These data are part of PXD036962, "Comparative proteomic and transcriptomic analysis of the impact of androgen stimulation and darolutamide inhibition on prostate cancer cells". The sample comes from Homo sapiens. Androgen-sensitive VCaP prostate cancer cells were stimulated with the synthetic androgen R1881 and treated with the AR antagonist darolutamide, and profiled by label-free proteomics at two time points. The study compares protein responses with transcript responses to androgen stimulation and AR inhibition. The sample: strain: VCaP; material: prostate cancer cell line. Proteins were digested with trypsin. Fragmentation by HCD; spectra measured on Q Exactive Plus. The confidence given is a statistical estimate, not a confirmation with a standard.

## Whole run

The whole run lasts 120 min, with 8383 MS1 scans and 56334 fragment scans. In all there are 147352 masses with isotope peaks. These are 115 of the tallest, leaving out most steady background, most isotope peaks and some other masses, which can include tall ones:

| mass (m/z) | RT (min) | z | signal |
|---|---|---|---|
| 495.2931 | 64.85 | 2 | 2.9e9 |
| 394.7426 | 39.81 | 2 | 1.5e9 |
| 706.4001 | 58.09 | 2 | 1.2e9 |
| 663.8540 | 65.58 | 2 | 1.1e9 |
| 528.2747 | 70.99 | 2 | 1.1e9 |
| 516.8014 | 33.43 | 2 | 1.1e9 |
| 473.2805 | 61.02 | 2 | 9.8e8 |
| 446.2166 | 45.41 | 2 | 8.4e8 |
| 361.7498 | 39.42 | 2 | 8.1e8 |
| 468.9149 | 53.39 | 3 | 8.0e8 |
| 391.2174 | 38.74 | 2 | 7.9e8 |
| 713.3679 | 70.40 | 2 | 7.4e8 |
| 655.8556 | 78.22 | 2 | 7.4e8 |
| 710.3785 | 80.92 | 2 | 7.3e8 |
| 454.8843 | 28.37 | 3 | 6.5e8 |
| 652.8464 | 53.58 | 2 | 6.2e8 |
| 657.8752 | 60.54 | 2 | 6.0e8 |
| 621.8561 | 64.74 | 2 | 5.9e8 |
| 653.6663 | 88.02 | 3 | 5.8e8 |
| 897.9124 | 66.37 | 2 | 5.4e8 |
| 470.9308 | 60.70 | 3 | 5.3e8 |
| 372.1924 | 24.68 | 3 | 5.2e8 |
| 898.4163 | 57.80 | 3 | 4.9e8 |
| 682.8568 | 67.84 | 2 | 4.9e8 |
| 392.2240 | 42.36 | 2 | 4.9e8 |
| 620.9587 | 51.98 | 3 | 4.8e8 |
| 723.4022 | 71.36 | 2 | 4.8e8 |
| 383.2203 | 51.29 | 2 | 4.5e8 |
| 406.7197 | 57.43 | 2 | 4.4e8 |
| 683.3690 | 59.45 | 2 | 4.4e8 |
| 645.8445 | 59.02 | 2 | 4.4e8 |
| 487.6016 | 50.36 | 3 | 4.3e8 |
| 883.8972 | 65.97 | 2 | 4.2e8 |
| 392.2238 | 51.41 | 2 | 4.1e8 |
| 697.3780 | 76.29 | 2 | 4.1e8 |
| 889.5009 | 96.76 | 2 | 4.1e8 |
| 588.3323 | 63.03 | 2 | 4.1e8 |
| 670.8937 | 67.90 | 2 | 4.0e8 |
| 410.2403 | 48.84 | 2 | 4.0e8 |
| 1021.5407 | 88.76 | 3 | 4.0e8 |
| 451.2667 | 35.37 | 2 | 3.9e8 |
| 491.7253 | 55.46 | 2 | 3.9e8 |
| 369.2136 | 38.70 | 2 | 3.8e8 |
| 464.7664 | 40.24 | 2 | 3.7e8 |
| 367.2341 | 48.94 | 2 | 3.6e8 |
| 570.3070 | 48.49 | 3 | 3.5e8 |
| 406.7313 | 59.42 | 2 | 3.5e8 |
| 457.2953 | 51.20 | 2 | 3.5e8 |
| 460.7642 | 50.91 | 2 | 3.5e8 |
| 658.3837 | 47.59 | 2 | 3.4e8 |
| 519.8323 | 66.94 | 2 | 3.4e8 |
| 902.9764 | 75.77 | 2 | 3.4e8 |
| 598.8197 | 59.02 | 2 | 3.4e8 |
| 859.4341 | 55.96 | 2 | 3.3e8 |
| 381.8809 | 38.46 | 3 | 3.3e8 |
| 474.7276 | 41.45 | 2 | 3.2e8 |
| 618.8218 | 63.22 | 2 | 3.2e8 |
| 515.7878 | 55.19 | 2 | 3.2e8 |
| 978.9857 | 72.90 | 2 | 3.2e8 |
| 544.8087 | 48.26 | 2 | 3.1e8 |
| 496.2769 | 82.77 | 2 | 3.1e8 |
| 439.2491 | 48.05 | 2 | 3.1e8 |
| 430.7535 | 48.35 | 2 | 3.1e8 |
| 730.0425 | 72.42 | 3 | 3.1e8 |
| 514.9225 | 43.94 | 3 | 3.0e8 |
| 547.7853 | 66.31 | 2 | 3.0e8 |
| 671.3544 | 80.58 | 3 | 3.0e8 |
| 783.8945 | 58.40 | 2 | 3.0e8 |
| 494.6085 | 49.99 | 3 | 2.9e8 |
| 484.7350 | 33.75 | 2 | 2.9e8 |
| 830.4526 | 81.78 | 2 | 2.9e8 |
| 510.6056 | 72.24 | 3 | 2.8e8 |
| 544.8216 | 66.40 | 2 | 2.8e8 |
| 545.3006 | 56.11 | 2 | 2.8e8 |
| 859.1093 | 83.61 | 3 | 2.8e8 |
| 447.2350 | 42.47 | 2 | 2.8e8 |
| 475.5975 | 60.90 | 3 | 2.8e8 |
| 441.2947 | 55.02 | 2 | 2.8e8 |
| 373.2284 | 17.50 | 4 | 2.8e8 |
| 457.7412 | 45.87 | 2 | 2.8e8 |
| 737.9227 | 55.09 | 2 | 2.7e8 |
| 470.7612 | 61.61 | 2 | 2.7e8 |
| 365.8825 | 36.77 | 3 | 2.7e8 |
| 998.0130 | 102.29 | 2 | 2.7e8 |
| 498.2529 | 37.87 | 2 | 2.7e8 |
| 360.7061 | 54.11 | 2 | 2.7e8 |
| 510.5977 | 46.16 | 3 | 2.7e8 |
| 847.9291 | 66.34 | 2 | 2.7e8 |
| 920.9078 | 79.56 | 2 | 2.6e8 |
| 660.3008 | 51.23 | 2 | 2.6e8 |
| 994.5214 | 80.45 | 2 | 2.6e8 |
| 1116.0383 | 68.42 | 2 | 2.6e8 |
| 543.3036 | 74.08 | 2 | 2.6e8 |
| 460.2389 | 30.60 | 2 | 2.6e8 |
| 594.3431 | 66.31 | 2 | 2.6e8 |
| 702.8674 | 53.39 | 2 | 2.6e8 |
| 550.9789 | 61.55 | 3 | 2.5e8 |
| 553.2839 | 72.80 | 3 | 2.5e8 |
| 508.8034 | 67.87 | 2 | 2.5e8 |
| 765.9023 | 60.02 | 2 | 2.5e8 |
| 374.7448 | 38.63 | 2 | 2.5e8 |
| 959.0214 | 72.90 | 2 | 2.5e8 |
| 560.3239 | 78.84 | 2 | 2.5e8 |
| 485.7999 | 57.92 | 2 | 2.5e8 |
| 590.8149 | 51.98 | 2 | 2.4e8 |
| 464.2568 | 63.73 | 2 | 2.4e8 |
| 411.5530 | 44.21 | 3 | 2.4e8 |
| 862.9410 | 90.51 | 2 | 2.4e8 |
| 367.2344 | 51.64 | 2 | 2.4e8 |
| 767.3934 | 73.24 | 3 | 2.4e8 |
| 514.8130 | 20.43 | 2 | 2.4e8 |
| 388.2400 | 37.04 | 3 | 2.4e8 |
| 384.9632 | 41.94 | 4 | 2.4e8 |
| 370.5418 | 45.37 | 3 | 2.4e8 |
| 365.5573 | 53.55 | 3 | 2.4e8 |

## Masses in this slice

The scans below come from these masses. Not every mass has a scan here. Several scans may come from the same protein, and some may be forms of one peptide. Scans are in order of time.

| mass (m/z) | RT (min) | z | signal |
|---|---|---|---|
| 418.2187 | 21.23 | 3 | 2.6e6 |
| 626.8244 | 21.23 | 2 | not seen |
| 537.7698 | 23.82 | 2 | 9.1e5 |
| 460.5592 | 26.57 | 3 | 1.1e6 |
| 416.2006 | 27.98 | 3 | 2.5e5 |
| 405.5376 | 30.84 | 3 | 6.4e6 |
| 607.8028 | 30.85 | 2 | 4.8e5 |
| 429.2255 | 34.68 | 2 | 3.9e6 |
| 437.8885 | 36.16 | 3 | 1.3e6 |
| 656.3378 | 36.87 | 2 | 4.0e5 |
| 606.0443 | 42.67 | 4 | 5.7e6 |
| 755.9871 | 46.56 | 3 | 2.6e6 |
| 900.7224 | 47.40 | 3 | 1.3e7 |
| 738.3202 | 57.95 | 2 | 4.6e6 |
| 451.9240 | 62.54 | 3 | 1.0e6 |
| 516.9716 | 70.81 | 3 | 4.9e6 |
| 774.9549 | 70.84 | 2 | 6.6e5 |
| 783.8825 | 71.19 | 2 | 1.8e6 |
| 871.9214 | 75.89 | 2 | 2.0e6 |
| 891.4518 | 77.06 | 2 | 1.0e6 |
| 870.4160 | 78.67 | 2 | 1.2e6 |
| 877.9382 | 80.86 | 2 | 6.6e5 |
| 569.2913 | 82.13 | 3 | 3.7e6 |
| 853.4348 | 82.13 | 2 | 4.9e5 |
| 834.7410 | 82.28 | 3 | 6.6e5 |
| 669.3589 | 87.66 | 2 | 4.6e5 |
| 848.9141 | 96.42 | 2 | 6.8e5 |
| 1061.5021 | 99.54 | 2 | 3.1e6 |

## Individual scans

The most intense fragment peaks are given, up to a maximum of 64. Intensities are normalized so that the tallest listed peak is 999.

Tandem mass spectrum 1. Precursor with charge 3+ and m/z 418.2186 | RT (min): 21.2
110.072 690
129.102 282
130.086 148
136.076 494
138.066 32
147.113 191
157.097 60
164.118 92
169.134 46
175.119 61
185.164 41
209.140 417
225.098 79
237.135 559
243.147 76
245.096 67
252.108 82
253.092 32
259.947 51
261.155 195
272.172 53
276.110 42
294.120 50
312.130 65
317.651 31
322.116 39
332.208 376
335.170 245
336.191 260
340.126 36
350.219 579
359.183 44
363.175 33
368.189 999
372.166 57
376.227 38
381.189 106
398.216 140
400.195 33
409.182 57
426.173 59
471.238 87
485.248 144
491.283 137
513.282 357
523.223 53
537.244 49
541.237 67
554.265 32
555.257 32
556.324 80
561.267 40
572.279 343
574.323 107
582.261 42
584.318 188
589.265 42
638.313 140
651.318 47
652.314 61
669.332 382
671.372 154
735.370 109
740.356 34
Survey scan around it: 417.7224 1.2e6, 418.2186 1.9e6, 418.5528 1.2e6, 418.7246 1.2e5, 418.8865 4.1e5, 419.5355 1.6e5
Assignments: 147.113 = y1 | 261.155 = y2 | 398.216 = y3 | 485.248 = y4 | 572.279 = y5 | 669.332 = y6 | 335.170 = y6++ | 237.135 = b2 | 350.219 = b3 | 513.282 = b4 | 584.318 = b5 | 129.102 = y1-H2O | 130.086 = y1-NH3 | 243.147 = y2-H2O | 381.189 = y3-NH3 | 554.265 = y5-H2O | 555.257 = y5-NH3 | 651.318 = y6-H2O | 332.208 = b3-H2O | 209.140 = a2 | 556.324 = a5 | 225.098 = SH internal | 252.108 = HN internal | 294.120 = SSH-H2O internal | 312.130 = SSH internal | 409.182 = PSSH internal | 426.173 = SSHN internal | 523.223 = PSSHN internal | 110.072 = H immonium | 136.076 = Y immonium
Top hit: HVIYAPSSHNK - almost certain
Source protein: Glutamate carboxypeptidase 2 (FOLH1, Q04609) (or a close relative)
Probably mixed in: VPM(ox)TSGVK [z=2] - 491.283 = y5 | 589.265 = b6 | 638.313 = y6 | 735.370 = y7

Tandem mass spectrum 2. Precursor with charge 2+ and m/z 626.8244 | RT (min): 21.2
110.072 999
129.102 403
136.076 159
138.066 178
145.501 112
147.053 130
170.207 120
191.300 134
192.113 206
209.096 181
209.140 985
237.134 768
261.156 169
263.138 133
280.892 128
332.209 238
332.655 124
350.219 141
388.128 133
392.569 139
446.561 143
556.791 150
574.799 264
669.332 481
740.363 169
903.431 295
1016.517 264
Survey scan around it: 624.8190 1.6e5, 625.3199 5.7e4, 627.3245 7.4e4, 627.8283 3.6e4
The same neutral mass as scan 1, at another charge and at about the same time. Recurring here: scan 1's b2, b3, y2 and y6.
Assignments: 261.156 = y2 | 669.332 = y6 | 740.363 = y7 | 903.431 = y8 | 1016.517 = y9 | 237.134 = b2 | 350.219 = b3 | 129.102 = y1-H2O | 332.209 = b3-H2O | 209.140 = a2 | 110.072 = H immonium | 136.076 = Y immonium
Top hit: HVIYAPSSHNK - almost certain
Source protein: Glutamate carboxypeptidase 2 (FOLH1, Q04609) (or a close relative)

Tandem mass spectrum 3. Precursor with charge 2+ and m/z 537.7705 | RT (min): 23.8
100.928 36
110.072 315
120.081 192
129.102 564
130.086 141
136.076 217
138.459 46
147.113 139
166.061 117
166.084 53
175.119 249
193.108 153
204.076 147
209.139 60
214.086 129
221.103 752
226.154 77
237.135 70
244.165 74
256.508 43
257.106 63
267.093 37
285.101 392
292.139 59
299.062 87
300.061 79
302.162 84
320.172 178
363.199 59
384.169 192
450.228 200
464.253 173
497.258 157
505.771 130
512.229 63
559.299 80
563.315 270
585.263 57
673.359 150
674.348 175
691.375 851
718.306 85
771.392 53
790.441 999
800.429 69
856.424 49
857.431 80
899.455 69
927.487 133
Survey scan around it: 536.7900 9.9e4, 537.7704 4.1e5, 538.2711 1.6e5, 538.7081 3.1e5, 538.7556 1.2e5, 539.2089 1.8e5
Assignments: 175.119 = y1 | 363.199 = y3 | 450.228 = y4 | 563.315 = y5 | 691.375 = y6 | 790.441 = y7 | 464.253 = y8++ | 285.101 = b2 | 384.169 = b3 | 512.229 = b4 | 673.359 = y6-H2O | 674.348 = y6-NH3 | 221.103 = b2-CH4SO | 267.093 = b2-H2O | 320.172 = b3-CH4SO | 257.106 = a2 | 505.771 = precursor-CH4SO++ | 209.139 = HV-CO internal | 237.135 = HV internal | 110.072 = H immonium
Top hit: M(ox)HVQLSTSR - almost certain
Source protein: RNA-binding protein 4 (RBM4, Q9BWF3) (or a close relative)

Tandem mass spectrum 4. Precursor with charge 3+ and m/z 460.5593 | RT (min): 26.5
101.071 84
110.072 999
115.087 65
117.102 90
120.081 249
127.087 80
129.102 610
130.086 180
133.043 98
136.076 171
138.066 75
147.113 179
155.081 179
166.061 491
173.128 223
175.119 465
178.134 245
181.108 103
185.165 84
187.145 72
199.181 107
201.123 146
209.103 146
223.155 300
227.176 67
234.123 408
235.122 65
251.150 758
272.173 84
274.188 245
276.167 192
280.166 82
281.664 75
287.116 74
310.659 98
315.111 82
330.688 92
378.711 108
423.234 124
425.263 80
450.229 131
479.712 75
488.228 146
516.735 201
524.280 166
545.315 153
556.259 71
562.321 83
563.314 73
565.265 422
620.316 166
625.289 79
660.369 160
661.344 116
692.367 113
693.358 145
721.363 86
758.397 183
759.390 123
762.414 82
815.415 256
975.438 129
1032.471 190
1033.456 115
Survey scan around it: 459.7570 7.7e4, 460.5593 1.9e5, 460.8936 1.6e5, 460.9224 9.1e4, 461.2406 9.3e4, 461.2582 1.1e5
Assignments: 175.119 = y1 | 423.234 = y3 | 524.280 = y4 | 661.344 = y5 | 758.397 = y6 | 815.415 = y7 | 975.438 = y8 | 488.228 = y8++ | 1032.471 = y9 | 516.735 = y9++ | 251.150 = b2 | 565.265 = b5 | 479.712 = y8-NH3++ | 556.259 = y10-H2O++ | 625.289 = y11-NH3++ | 223.155 = a2 | 127.087 = PG-CO internal | 155.081 = PG internal | 315.111 = PGC(cam) internal | 110.072 = H immonium | 120.081 = F immonium | 133.043 = C(cam) immonium
Top hit: LHPGC(cam)GPHTTFR - almost certain
Source protein: Ubiquitin carboxyl-terminal hydrolase 19 (USP19, O94966)

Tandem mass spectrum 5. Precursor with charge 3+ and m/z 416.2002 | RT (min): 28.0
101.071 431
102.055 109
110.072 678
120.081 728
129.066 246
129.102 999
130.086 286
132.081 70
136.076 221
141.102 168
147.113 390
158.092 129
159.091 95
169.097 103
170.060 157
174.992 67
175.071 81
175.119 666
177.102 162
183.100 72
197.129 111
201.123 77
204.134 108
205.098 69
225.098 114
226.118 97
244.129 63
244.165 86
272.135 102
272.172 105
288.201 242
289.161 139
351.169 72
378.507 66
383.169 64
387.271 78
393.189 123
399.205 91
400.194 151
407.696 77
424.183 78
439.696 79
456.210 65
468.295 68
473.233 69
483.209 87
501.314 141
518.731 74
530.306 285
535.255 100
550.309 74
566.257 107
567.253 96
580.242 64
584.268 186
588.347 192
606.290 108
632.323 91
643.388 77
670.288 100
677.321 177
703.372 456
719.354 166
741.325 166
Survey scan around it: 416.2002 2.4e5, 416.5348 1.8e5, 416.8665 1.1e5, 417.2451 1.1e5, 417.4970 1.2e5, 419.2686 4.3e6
Assignments: 147.113 = y1 | 204.134 = y2 | 351.169 = y3 | 670.288 = y5 | 741.325 = y6 | 439.696 = y7++ | 483.209 = y8++ | 518.731 = y9++ | 567.253 = y10++ | 378.507 = y10+++ | 289.161 = b6++ | 129.102 = y1-H2O | 130.086 = y1-NH3 | 606.290 = y5-CH4SO | 677.321 = y6-CH4SO | 407.696 = y7-CH4SO++ | 535.255 = y10-CH4SO++ | 393.189 = PASH internal | 110.072 = H immonium | 159.091 = W immonium
Top hit: LPASHATW(diox)M(ox)GK - highly likely
Source protein: Xaa-Pro dipeptidase (PEPD, P12955)

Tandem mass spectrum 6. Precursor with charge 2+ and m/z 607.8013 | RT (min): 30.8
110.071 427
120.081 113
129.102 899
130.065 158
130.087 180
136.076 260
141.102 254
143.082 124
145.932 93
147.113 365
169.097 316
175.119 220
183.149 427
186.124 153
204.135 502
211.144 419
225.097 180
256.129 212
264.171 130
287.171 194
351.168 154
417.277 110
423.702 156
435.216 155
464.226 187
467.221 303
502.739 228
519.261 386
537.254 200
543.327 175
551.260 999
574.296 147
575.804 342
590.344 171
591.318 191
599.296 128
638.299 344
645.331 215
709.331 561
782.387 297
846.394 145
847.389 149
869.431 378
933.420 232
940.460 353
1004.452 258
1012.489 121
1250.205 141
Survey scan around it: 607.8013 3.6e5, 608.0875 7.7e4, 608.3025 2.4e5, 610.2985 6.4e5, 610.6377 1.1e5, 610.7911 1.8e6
Against scan 5, this peptide measures about 31.99 Da lighter. Recurring here: scan 5's y1, y2 and y3. Moved by the same mass, divided by the ion's charge: scan 5's y5 to 638.299, y6 to 709.331, y7++ to 423.702, y8++ to 467.221, y9++ to 502.739.
Assignments: 147.113 = y1 | 204.135 = y2 | 351.168 = y3 | 537.254 = y4 | 638.299 = y5 | 709.331 = y6 | 846.394 = y7 | 423.702 = y7++ | 933.420 = y8 | 467.221 = y8++ | 1004.452 = y9 | 502.739 = y9++ | 551.260 = y10++ | 211.144 = b2 | 129.102 = y1-H2O | 130.087 = y1-NH3 | 186.124 = y2-H2O | 287.171 = y3-CH4SO | 574.296 = y5-CH4SO | 869.431 = y8-CH4SO | 435.216 = y8-CH4SO++ | 940.460 = y9-CH4SO | 519.261 = y10-CH4SO++ | 264.171 = b3-H2O | 183.149 = a2 | 575.804 = precursor-CH4SO++ | 599.296 = precursor-NH3++ | 141.102 = PA-CO internal | 169.097 = PA internal | 225.097 = SH internal | 256.129 = PAS internal | 464.226 = PASHA internal | 110.071 = H immonium
Top hit: LPASHATWM(ox)GK - almost certain
Source protein: Xaa-Pro dipeptidase (PEPD, P12955)

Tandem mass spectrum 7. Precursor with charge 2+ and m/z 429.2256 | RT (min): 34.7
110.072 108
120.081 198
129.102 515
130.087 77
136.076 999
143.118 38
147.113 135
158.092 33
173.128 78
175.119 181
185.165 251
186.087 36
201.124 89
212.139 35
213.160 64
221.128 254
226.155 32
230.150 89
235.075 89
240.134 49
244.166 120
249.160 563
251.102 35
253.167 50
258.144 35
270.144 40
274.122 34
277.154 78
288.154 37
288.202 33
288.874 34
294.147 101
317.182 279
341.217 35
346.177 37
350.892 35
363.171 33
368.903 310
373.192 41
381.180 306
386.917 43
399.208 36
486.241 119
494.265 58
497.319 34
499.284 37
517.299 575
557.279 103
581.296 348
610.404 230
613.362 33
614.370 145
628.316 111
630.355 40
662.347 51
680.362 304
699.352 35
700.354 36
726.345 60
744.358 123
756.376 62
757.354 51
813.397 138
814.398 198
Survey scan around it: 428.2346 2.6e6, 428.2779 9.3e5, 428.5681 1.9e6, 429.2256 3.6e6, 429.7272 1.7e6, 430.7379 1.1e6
Assignments: 147.113 = y1 | 294.147 = y2 | 381.180 = y3 | 494.265 = y4 | 581.296 = y5 | 744.358 = y6 | 277.154 = b2 | 129.102 = y1-H2O | 130.087 = y1-NH3 | 230.150 = y2-CH4SO | 317.182 = y3-CH4SO | 363.171 = y3-H2O | 517.299 = y5-CH4SO | 680.362 = y6-CH4SO | 726.345 = y6-H2O | 346.177 = b3-H2O | 249.160 = a2 | 270.144 = SIS-H2O internal | 288.154 = SIS internal | 136.076 = Y immonium
Top hit: IYSISM(ox)K - almost certain
Source protein: Glutamate carboxypeptidase 2 (FOLH1, Q04609)

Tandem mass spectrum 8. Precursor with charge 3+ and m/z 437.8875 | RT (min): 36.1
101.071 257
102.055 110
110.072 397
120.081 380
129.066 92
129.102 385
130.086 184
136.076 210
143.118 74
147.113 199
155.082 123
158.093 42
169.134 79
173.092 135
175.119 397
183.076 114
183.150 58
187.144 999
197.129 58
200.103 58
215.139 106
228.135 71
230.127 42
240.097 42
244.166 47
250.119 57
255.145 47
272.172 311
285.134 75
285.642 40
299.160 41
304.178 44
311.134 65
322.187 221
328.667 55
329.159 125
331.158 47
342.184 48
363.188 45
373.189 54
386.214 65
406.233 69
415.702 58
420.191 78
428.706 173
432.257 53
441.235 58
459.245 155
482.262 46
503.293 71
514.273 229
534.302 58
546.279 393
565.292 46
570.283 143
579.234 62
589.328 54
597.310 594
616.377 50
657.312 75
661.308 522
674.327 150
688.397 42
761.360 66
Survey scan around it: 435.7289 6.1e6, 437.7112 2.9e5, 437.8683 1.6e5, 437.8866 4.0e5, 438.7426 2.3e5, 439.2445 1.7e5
Assignments: 147.113 = y1 | 482.262 = y4 | 304.178 = b2 | 441.235 = b3 | 570.283 = b4 | 285.642 = b4++ | 342.184 = b5++ | 415.702 = b6++ | 129.102 = y1-H2O | 130.086 = y1-NH3 | 102.055 = E immonium | 110.072 = H immonium | 120.081 = F immonium
Top hit: FRHELM(ox)FSTK - almost certain
Source protein: Ubiquitin carboxyl-terminal hydrolase 33 (USP33, Q8TEY7)

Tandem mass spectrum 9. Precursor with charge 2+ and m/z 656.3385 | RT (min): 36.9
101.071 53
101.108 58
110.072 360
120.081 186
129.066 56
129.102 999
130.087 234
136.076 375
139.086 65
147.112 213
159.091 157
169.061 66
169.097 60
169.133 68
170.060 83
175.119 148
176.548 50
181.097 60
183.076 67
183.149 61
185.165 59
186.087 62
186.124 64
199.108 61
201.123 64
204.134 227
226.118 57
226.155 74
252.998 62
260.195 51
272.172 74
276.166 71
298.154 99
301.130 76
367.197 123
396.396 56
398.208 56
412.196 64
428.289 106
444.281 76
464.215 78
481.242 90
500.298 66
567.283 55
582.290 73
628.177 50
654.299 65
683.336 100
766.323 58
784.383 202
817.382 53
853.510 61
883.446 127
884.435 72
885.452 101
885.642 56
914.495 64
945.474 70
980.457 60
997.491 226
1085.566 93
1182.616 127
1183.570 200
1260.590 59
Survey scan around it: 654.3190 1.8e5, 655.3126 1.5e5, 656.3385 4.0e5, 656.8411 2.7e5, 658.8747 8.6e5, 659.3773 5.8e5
Assignments: 147.112 = y1 | 204.134 = y2 | 367.197 = y3 | 481.242 = y4 | 582.290 = y5 | 683.336 = y6 | 784.383 = y7 | 883.446 = y8 | 997.491 = y9 | 1183.570 = y10 | 945.474 = b8 | 129.102 = y1-H2O | 130.087 = y1-NH3 | 186.124 = y2-H2O | 464.215 = y4-NH3 | 980.457 = y9-NH3 | 298.154 = b2-NH3 | 412.196 = b3-NH3 | 101.108 = a1 | 136.076 = Y immonium | 159.091 = W immonium
Top hit: KWNVTTTNYGK - almost certain
Source protein: E3 ubiquitin-protein ligase RNF123 (RNF123, Q5XPI4)

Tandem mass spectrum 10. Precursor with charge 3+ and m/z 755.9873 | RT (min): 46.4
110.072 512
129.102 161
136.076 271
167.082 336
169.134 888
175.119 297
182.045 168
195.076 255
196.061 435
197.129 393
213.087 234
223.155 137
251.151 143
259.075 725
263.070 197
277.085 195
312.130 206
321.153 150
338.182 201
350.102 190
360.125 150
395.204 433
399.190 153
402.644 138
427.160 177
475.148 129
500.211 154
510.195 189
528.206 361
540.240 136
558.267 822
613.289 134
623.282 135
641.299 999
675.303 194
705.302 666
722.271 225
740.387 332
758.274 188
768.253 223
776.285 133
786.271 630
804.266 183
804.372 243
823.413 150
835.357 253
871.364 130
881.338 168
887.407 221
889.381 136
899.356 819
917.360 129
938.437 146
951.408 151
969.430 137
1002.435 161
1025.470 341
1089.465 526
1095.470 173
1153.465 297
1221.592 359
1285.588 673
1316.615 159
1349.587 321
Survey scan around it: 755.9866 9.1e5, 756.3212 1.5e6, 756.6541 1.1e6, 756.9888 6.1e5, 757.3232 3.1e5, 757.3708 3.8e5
Assignments: 175.119 = y1 | 338.182 = y2 | 395.204 = y3 | 558.267 = y4 | 951.408 = y7 | 1153.465 = y9 | 1349.587 = y11 | 675.303 = y11++ | 887.407 = y15++ | 277.085 = b2 | 402.644 = b7++ | 917.360 = b8 | 321.153 = y2-NH3 | 213.087 = b2-CH4SO | 259.075 = b2-H2O | 360.125 = b3-H2O | 475.148 = b4-H2O | 786.271 = b7-H2O | 899.356 = b8-H2O | 1095.470 = b10-H2O | 312.130 = SSH internal | 399.190 = PVSD internal | 427.160 = DSSH internal | 110.072 = H immonium | 136.076 = Y immonium
Top hit: EM(ox)TDSSHIPVSDM(diox)VMYGYR - about even; EM(ox)TDSSHIPVSDMVM(diox)YGYR - about even
Localization is not certain.
Source protein: Bifunctional polynucleotide phosphatase/kinase (PNKP, Q96T60)

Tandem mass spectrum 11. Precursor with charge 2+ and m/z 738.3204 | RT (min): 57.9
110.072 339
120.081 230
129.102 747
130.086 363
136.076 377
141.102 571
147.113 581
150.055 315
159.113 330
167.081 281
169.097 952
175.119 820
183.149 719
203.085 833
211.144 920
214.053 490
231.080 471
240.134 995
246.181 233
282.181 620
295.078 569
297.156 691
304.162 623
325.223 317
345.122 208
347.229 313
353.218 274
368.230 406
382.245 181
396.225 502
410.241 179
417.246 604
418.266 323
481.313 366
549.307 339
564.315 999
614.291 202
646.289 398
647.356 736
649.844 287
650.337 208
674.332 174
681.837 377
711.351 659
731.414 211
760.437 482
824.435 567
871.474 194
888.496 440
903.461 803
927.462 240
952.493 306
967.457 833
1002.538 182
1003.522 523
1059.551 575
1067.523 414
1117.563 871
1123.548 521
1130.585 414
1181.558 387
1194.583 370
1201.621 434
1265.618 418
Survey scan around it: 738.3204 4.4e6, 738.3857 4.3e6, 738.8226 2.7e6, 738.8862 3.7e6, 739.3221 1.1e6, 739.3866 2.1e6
Assignments: 175.119 = y1 | 304.162 = y2 | 417.246 = y3 | 564.315 = y4 | 711.351 = y5 | 824.435 = y6 | 952.493 = y7 | 1067.523 = y8 | 1181.558 = y9 | 295.078 = b2 | 647.356 = y5-CH4SO | 760.437 = y6-CH4SO | 888.496 = y7-CH4SO | 1003.522 = y8-CH4SO | 1117.563 = y9-CH4SO | 120.081 = F immonium
Top hit: M(diox)MNDQLM(ox)FLER - about even; MM(diox)NDQLM(ox)FLER - about even
Localization is not certain.
Source protein: Glutamate carboxypeptidase 2 (FOLH1, Q04609) (or a close relative)

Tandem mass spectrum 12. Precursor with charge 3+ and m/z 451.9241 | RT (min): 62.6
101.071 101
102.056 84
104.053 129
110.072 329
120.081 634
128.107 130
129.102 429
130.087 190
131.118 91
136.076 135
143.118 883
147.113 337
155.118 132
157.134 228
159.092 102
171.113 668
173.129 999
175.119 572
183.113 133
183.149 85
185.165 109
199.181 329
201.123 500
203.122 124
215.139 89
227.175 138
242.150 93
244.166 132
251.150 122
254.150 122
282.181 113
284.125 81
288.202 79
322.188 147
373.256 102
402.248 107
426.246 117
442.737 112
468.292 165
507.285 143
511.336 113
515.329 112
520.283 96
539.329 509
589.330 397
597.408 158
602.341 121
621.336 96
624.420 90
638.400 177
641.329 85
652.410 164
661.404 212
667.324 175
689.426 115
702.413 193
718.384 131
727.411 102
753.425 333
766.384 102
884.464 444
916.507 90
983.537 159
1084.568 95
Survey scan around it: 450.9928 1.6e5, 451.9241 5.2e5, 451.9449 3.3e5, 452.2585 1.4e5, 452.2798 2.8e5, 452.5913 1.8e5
Assignments: 147.113 = y1 | 468.292 = y4 | 539.329 = y5 | 638.400 = y6 | 753.425 = y7 | 884.464 = y8 | 442.737 = y8++ | 983.537 = y9 | 171.113 = b2 | 129.102 = y1-H2O | 130.087 = y1-NH3 | 201.123 = y2-NH3 | 143.118 = a2 | 322.188 = AHL internal | 104.053 = M immonium | 110.072 = H immonium
Top hit: VAVTVMDVAHLAK - almost certain
Source protein: RRP12-like protein (RRP12, Q5JTH9)

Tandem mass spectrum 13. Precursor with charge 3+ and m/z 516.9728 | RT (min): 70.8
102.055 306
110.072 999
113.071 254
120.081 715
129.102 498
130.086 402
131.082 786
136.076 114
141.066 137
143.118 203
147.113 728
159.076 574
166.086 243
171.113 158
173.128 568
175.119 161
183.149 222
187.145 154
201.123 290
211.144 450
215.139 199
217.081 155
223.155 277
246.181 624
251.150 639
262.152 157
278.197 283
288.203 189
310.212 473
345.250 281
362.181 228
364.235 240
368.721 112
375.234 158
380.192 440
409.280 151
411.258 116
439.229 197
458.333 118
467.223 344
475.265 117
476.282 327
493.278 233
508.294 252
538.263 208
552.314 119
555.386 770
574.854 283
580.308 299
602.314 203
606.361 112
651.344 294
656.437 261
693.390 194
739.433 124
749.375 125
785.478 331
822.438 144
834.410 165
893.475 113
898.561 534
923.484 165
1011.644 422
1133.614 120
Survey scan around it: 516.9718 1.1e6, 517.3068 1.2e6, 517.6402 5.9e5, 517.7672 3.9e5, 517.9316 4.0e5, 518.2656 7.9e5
Assignments: 147.113 = y1 | 246.181 = y2 | 345.250 = y3 | 173.128 = y3++ | 458.333 = y4 | 555.386 = y5 | 278.197 = y5++ | 656.437 = y6 | 785.478 = y7 | 898.561 = y8 | 1011.644 = y9 | 574.854 = y10++ | 739.433 = y13++ | 159.076 = b2 | 538.263 = b5 | 651.344 = b6 | 893.475 = b8 | 129.102 = y1-H2O | 130.086 = y1-NH3 | 141.066 = b2-H2O | 131.082 = a2 | 183.149 = PL-CO internal | 211.144 = PL internal | 217.081 = SE internal | 223.155 = LH-CO internal | 251.150 = LH internal | 310.212 = PLV internal | 362.181 = ELH-H2O internal | 364.235 = LHL internal | 380.192 = ELH internal | 409.280 = PLVV internal | 411.258 = TPLV internal | 467.223 = SELH internal | 493.278 = ELHL internal | 102.055 = E immonium | 110.072 = H immonium
Top hit: ASELHLLETPLVVK - almost certain
Source protein: Protein ELYS (AHCTF1, Q8WYP5)

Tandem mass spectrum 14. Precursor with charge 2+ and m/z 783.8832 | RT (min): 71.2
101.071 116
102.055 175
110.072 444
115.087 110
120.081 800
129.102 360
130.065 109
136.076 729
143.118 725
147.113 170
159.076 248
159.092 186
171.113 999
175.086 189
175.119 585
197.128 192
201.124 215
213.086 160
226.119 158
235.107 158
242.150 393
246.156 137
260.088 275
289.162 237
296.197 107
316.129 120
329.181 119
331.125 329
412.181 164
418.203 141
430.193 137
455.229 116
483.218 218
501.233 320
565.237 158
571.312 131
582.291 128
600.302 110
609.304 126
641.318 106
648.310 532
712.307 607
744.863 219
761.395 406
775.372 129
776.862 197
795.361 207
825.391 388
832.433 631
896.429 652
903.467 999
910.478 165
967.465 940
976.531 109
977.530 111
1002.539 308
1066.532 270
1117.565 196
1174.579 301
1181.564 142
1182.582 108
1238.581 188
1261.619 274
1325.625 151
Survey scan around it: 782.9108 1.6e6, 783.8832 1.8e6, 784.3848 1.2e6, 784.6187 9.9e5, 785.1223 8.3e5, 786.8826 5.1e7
Assignments: 175.119 = y1 | 289.162 = y2 | 418.203 = y3 | 565.237 = y4 | 712.307 = y5 | 825.391 = y6 | 896.429 = y7 | 967.465 = y8 | 1066.532 = y9 | 1181.564 = y10 | 1238.581 = y11 | 1325.625 = y12 | 171.113 = b2 | 242.150 = b3 | 329.181 = b4 | 501.233 = b6 | 600.302 = b7 | 648.310 = y5-CH4SO | 761.395 = y6-CH4SO | 832.433 = y7-CH4SO | 903.467 = y8-CH4SO | 1002.539 = y9-CH4SO | 1117.565 = y10-CH4SO | 1174.579 = y11-CH4SO | 1261.619 = y12-CH4SO | 483.218 = b6-H2O | 582.291 = b7-H2O | 143.118 = a2 | 775.372 = precursor-NH3++ | 159.076 = AS internal | 260.088 = SGD internal | 331.125 = ASGD internal | 102.055 = E immonium | 120.081 = F immonium
Top hit: GLASGDVAAIFM(ox)ENR - almost certain
Source protein: Long-chain fatty acid transport protein 4 (SLC27A4, Q6P1M0)

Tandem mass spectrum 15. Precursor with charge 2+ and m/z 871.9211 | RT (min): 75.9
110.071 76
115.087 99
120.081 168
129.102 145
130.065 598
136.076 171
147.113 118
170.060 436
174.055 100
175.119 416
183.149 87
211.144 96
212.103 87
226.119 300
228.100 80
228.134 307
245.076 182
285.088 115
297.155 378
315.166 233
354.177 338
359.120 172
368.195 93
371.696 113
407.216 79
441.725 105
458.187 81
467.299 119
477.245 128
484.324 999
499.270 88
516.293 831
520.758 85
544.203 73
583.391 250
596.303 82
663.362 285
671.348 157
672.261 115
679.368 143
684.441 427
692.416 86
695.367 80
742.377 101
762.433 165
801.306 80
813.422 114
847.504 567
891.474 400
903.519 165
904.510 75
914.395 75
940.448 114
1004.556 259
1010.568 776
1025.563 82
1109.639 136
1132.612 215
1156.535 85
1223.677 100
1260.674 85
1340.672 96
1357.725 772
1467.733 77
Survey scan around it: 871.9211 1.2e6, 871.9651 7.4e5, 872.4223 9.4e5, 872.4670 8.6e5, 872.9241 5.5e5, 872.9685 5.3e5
Assignments: 175.119 = y1 | 484.324 = y4 | 583.391 = y5 | 684.441 = y6 | 847.504 = y7 | 1010.568 = y8 | 1109.639 = y9 | 1223.677 = y10 | 467.299 = y4-NH3 | 359.120 = DEN internal | 458.187 = DENV internal | 136.076 = Y immonium
Top hit: GW(diox)DENVYYTVPLVR - highly likely
Source protein: Protein NipSnap homolog 1 (NIPSNAP1, Q9BPW8)

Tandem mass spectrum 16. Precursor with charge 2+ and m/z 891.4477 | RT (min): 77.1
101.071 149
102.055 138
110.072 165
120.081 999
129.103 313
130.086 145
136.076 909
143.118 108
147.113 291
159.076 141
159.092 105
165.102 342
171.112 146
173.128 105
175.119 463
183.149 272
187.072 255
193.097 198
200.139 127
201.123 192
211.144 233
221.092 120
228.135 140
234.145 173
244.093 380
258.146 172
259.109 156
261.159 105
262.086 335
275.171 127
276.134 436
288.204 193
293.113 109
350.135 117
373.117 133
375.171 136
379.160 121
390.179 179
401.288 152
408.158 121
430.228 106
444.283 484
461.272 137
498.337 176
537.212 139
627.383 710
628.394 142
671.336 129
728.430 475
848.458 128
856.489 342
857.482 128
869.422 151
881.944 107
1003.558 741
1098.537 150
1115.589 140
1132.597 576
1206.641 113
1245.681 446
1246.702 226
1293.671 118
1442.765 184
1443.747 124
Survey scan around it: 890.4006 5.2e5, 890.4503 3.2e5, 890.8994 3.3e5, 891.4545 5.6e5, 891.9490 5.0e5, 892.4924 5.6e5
Assignments: 175.119 = y1 | 288.204 = y2 | 401.288 = y3 | 627.383 = y5 | 728.430 = y6 | 856.489 = y7 | 1003.558 = y8 | 1132.597 = y9 | 1245.681 = y10 | 276.134 = b2 | 390.179 = b3 | 537.212 = b4 | 1442.765 = y12-CH4SO | 259.109 = b2-NH3 | 375.171 = NM(ox)L internal | 101.071 = Q immonium | 102.055 = E immonium | 120.081 = F immonium
Top hit: FQNM(ox)LEFQTPELLR - almost certain
Source protein: 3'-5' RNA helicase YTHDC2 (YTHDC2, Q9H6S0)

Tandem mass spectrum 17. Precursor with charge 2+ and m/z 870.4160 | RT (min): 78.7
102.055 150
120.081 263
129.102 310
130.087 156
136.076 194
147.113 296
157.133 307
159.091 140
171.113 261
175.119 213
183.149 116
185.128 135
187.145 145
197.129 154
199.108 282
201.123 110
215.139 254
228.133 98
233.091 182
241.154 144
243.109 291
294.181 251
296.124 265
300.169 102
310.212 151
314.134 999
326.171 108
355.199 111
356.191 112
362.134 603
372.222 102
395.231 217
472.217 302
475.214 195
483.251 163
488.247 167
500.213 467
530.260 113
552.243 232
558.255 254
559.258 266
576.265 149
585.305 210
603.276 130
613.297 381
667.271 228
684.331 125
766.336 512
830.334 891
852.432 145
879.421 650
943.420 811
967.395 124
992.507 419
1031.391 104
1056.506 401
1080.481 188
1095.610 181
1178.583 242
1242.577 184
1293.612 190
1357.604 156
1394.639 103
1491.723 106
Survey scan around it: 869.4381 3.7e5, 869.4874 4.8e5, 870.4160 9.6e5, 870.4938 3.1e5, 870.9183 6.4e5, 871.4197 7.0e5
Assignments: 175.119 = y1 | 552.243 = y4 | 667.271 = y5 | 830.334 = y6 | 943.420 = y7 | 472.217 = y7++ | 1056.506 = y8 | 1242.577 = y9 | 1357.604 = y10 | 185.128 = b2 | 684.331 = b6 | 488.247 = y4-CH4SO | 603.276 = y5-CH4SO | 766.336 = y6-CH4SO | 879.421 = y7-CH4SO | 992.507 = y8-CH4SO | 1178.583 = y9-CH4SO | 1293.612 = y10-CH4SO | 157.133 = a2 | 296.124 = PTD-H2O internal | 314.134 = PTD internal | 500.213 = PTDW internal | 613.297 = PTDWL internal | 102.055 = E immonium | 136.076 = Y immonium | 159.091 = W immonium
Top hit: ALPTDWLIYDEM(ox)TR - almost certain
Source protein: 3'-5' RNA helicase YTHDC2 (YTHDC2, Q9H6S0)

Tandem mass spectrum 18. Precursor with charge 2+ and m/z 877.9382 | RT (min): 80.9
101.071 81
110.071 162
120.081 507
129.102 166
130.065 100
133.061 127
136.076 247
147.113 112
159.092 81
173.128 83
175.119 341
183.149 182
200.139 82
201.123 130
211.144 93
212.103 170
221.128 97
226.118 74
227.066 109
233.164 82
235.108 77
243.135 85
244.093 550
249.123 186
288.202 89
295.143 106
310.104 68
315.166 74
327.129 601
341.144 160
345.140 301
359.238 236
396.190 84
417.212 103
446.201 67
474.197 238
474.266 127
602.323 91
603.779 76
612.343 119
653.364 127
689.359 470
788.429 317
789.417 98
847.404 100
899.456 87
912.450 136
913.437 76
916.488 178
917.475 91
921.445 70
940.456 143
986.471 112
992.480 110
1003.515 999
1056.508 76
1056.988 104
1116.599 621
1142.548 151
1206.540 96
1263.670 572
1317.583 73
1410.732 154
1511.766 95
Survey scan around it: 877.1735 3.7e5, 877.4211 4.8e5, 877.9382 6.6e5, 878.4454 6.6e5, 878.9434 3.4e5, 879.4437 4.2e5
Assignments: 175.119 = y1 | 288.202 = y2 | 359.238 = y3 | 474.266 = y4 | 602.323 = y5 | 689.359 = y6 | 788.429 = y7 | 916.488 = y8 | 1003.515 = y9 | 1116.599 = y10 | 1263.670 = y11 | 1410.732 = y12 | 1511.766 = y13 | 244.093 = b2 | 345.140 = b3 | 899.456 = y8-NH3 | 227.066 = b2-NH3 | 327.129 = b3-H2O | 474.197 = b4-H2O | 173.128 = LS-CO internal | 201.123 = LS internal | 221.128 = TF-CO internal | 249.123 = TF internal | 295.143 = FF internal | 315.166 = SQV internal | 396.190 = TFF internal | 101.071 = Q immonium | 120.081 = F immonium
Top hit: DQTFFLSQVSQDALR - almost certain
Source protein: Mitochondrial tRNA-specific 2-thiouridylase 1 (TRMU, O75648)

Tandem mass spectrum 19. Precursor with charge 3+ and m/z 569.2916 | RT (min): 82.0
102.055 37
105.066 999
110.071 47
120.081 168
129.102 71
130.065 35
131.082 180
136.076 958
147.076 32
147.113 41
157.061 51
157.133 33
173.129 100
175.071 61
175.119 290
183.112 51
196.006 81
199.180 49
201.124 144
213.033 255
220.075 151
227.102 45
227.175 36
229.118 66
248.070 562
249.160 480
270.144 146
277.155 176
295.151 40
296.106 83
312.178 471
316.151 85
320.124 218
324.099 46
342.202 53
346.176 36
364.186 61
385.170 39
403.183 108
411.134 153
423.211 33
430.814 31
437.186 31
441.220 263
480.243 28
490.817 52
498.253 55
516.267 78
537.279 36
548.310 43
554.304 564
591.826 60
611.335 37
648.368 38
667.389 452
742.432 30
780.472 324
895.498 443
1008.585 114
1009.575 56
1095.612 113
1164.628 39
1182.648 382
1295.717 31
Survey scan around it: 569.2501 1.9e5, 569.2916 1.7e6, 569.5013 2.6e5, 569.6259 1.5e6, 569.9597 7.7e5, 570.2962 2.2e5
Assignments: 175.119 = y1 | 312.178 = y2 | 441.220 = y3 | 554.304 = y4 | 667.389 = y5 | 780.472 = y6 | 895.498 = y7 | 1008.585 = y8 | 1095.612 = y9 | 548.310 = y9++ | 1182.648 = y10 | 591.826 = y10++ | 648.368 = y11++ | 248.070 = b2 | 411.134 = b3 | 295.151 = y2-NH3 | 423.211 = y3-H2O | 537.279 = y4-NH3 | 1164.628 = y10-H2O | 220.075 = a2 | 147.076 = SS-CO internal | 157.061 = SS-H2O internal | 173.129 = LS-CO internal | 175.071 = SS internal | 183.112 = LS-H2O internal | 199.180 = LL-CO internal | 201.124 = LS internal | 227.175 = LL internal | 229.118 = LD internal | 249.160 = YL-CO internal | 277.155 = YL internal | 296.106 = C(cam)Y-CO internal | 316.151 = SLD internal | 324.099 = C(cam)Y internal | 342.202 = LDL internal | 346.176 = YLS-H2O internal | 364.186 = YLS internal | 403.183 = SSLD internal | 437.186 = C(cam)YL internal | 102.055 = E immonium | 110.071 = H immonium | 136.076 = Y immonium
Top hit: SC(cam)YLSSLDLLLEHR - almost certain
Source protein: ADP-ribose glycohydrolase MACROD1 (MACROD1, Q9BQ69)

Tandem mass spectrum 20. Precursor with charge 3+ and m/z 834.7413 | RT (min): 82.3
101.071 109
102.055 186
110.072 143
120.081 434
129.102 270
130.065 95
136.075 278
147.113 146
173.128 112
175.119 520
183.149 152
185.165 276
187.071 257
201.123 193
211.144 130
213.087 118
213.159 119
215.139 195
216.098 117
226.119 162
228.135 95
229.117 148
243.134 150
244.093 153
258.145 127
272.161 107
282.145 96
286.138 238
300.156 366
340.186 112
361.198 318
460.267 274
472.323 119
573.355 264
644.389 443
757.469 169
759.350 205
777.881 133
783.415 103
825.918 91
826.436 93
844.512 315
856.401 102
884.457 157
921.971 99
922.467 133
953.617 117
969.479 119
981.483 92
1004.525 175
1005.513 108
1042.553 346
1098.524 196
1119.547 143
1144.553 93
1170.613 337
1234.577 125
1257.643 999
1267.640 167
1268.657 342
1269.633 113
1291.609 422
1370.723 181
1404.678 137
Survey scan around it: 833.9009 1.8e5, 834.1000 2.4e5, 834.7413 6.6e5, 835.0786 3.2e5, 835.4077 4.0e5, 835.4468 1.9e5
Assignments: 175.119 = y1 | 361.198 = y2 | 460.267 = y3 | 573.355 = y4 | 644.389 = y5 | 757.469 = y6 | 844.512 = y7 | 1004.525 = y8 | 1119.547 = y9 | 1234.577 = y10 | 1291.609 = y11 | 1404.678 = y12 | 243.134 = b2 | 759.350 = b7 | 856.401 = b8 | 969.479 = b9 | 1098.524 = b10 | 1268.657 = b12 | 215.139 = a2 | 272.161 = SLA internal | 282.145 = ELG-H2O internal | 286.138 = LGD internal | 300.156 = ELG internal | 340.186 = PLE internal | 102.055 = E immonium
Top hit: LEDKGDTPLELGDDC(cam)SLALVWR - almost certain
Source protein: Ubiquitin carboxyl-terminal hydrolase 19 (USP19, O94966)

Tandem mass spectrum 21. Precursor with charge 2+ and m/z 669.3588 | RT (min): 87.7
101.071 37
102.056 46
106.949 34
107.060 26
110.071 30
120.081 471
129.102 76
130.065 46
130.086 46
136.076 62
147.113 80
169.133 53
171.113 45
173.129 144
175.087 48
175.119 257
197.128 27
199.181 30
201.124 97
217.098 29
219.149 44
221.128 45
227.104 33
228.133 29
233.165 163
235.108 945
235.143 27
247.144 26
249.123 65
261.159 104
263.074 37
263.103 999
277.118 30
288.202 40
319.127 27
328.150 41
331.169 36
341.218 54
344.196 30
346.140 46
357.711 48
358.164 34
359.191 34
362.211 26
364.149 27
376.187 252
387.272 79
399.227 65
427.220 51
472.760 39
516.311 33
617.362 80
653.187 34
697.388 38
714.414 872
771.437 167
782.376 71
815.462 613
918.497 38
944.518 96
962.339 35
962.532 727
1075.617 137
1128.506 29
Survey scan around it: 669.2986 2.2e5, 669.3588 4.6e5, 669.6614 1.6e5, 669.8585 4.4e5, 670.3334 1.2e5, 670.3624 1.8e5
Assignments: 175.119 = y1 | 288.202 = y2 | 387.272 = y3 | 516.311 = y4 | 617.362 = y5 | 714.414 = y6 | 357.711 = y6++ | 815.462 = y7 | 962.532 = y8 | 1075.617 = y9 | 263.103 = b2 | 376.187 = b3 | 697.388 = y6-NH3 | 399.227 = y7-H2O++ | 944.518 = y8-H2O | 472.760 = y8-H2O++ | 235.108 = a2 | 221.128 = FT-CO internal | 233.165 = FL-CO internal | 249.123 = FT internal | 261.159 = FL internal | 328.150 = PTE internal | 427.220 = PTEV internal | 102.056 = E immonium | 120.081 = F immonium
Top hit: DFLFTPTEVLR - almost certain
Source protein: Probable ATP-dependent RNA helicase DHX34 (DHX34, Q14147)

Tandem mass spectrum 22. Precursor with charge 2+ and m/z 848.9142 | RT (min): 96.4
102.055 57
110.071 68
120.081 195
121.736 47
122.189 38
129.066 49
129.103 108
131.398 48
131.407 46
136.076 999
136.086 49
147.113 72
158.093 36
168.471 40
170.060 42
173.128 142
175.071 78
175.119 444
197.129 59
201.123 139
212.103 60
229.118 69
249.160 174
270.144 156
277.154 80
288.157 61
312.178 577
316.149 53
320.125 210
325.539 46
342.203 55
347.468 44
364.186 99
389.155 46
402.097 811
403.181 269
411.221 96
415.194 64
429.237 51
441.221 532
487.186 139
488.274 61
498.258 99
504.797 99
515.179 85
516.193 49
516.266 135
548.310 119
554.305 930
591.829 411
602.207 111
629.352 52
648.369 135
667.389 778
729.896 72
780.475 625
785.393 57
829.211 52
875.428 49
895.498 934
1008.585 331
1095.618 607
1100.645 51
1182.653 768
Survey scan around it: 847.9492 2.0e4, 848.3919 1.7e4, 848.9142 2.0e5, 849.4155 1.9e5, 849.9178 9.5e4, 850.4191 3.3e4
Relative to scan 19, this peptide measures about 9.04 Da lighter. The peaks in common include scan 19's y6, y7, y8, y9, y9++, y10, y10++ and y11++. Shifted by that mass: that scan's b3 to 402.097.
Assignments: 175.119 = y1 | 312.178 = y2 | 441.221 = y3 | 554.305 = y4 | 667.389 = y5 | 780.475 = y6 | 895.498 = y7 | 1008.585 = y8 | 504.797 = y8++ | 1095.618 = y9 | 548.310 = y9++ | 1182.653 = y10 | 591.829 = y10++ | 648.369 = y11++ | 729.896 = y12++ | 402.097 = b3 | 515.179 = b4 | 602.207 = b5 | 158.093 = y1-NH3 | 487.186 = a4 | 173.128 = LS-CO internal | 175.071 = SS internal | 201.123 = LS internal | 229.118 = LD internal | 249.160 = YL-CO internal | 270.144 = LSS-H2O internal | 277.154 = YL internal | 288.157 = LSS internal | 316.149 = SLD internal | 342.203 = LDL internal | 364.186 = YLS internal | 403.181 = SSLD internal | 429.237 = SLDL internal | 102.055 = E immonium | 110.071 = H immonium | 136.076 = Y immonium
Top hit: SC(triox)YLSSLDLLLEHR - highly likely
Source protein: ADP-ribose glycohydrolase MACROD1 (MACROD1, Q9BQ69)

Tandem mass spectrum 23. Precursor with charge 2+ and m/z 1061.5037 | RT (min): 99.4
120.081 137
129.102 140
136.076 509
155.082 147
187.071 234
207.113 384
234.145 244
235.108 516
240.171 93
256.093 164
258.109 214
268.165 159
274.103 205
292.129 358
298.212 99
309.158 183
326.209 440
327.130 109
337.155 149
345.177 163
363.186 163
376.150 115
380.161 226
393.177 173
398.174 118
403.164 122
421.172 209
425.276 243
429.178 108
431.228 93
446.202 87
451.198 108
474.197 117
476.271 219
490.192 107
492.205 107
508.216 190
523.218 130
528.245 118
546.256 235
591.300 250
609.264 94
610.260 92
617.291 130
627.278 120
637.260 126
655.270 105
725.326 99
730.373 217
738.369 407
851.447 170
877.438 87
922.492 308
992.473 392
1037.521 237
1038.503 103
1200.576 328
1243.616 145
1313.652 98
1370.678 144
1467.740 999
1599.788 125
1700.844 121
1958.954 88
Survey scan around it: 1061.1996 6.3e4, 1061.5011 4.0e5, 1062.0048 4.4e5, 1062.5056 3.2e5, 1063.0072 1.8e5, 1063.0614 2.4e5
Assignments: 234.145 = y2 | 363.186 = y3 | 476.271 = y4 | 591.300 = y5 | 738.369 = y6 | 851.447 = y7 | 922.492 = y8 | 1037.521 = y9 | 1200.576 = y10 | 1313.652 = y11 | 1370.678 = y12 | 1467.740 = y13 | 1958.954 = y18 | 235.108 = b2 | 292.129 = b3 | 421.172 = b4 | 655.270 = b6 | 129.102 = y1-H2O | 345.177 = y3-H2O | 403.164 = b4-H2O | 490.192 = b5-H2O | 637.260 = b6-H2O | 207.113 = a2 | 393.177 = a4 | 627.278 = a6 | 155.082 = PG internal | 187.071 = GE internal | 256.093 = GES-H2O internal | 258.109 = AGE internal | 268.165 = PGI internal | 274.103 = GES internal | 431.228 = PGIY internal | 546.256 = PGIYD internal | 617.291 = PGIYDA internal | 120.081 = F immonium | 136.076 = Y immonium
Top hit: YAGESFPGIYDALFDIESK - almost certain
Source protein: Glutamate carboxypeptidase 2 (FOLH1, Q04609) (or a close relative)

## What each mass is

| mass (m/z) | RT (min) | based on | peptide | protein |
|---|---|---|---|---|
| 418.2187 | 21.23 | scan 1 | HVIYAPSSHNK | FOLH1 (or a close relative) |
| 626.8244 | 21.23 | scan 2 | HVIYAPSSHNK | FOLH1 (or a close relative) |
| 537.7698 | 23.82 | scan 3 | M(ox)HVQLSTSR | RBM4 (or a close relative) |
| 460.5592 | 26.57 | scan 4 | LHPGC(cam)GPHTTFR | USP19 |
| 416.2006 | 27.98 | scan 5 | LPASHATW(diox)M(ox)GK | PEPD |
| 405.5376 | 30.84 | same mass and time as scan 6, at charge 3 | LPASHATWM(ox)GK | PEPD |
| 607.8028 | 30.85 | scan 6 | LPASHATWM(ox)GK | PEPD |
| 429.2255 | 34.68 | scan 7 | IYSISM(ox)K | FOLH1 |
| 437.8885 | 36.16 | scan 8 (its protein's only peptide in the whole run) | FRHELM(ox)FSTK | USP33 (rests on one peptide) |
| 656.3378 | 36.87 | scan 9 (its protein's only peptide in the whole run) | KWNVTTTNYGK | RNF123 (rests on one peptide) |
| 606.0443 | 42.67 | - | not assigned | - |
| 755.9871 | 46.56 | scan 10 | EM(ox)TDSSHIPVSDM(diox)VMYGYR (site uncertain) | PNKP |
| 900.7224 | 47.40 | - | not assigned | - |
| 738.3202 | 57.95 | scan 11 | M(diox)MNDQLM(ox)FLER (site uncertain) | FOLH1 (or a close relative) |
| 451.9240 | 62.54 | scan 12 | VAVTVMDVAHLAK | RRP12 |
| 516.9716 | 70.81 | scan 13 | ASELHLLETPLVVK | AHCTF1 |
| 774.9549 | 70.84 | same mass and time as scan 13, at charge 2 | ASELHLLETPLVVK | AHCTF1 |
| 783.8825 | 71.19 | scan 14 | GLASGDVAAIFM(ox)ENR | SLC27A4 |
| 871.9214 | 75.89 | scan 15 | GW(diox)DENVYYTVPLVR | NIPSNAP1 |
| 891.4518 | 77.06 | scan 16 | FQNM(ox)LEFQTPELLR | YTHDC2 |
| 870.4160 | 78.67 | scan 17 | ALPTDWLIYDEM(ox)TR | YTHDC2 |
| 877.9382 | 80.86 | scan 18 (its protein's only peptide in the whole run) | DQTFFLSQVSQDALR | TRMU (rests on one peptide) |
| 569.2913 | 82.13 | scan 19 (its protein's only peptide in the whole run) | SC(cam)YLSSLDLLLEHR | MACROD1 (rests on one peptide) |
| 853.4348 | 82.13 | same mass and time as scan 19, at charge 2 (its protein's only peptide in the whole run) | SC(cam)YLSSLDLLLEHR | MACROD1 (rests on one peptide) |
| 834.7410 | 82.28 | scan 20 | LEDKGDTPLELGDDC(cam)SLALVWR | USP19 |
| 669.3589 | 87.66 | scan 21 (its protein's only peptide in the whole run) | DFLFTPTEVLR | DHX34 (rests on one peptide) |
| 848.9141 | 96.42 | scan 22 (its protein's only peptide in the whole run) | SC(triox)YLSSLDLLLEHR | MACROD1 (rests on one peptide) |
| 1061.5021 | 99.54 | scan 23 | YAGESFPGIYDALFDIESK | FOLH1 (or a close relative) |

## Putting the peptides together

- Scans 1, 2, 7, 11 and 23: 4 peptides of Glutamate carboxypeptidase 2 (FOLH1, Q04609). These scans cover residues 611-617, 663-673 and 689-718 of its 750 residues. 3 of the peptides could also come from a close relative.
- Scans 4 and 20: 2 peptides of Ubiquitin carboxyl-terminal hydrolase 19 (USP19, O94966). These scans cover residues 334-345 and 1003-1024 of its 1318 residues.
- Scans 16 and 17: 2 peptides of 3'-5' RNA helicase YTHDC2 (YTHDC2, Q9H6S0). These scans cover residues 757-770 and 1029-1042 of its 1430 residues.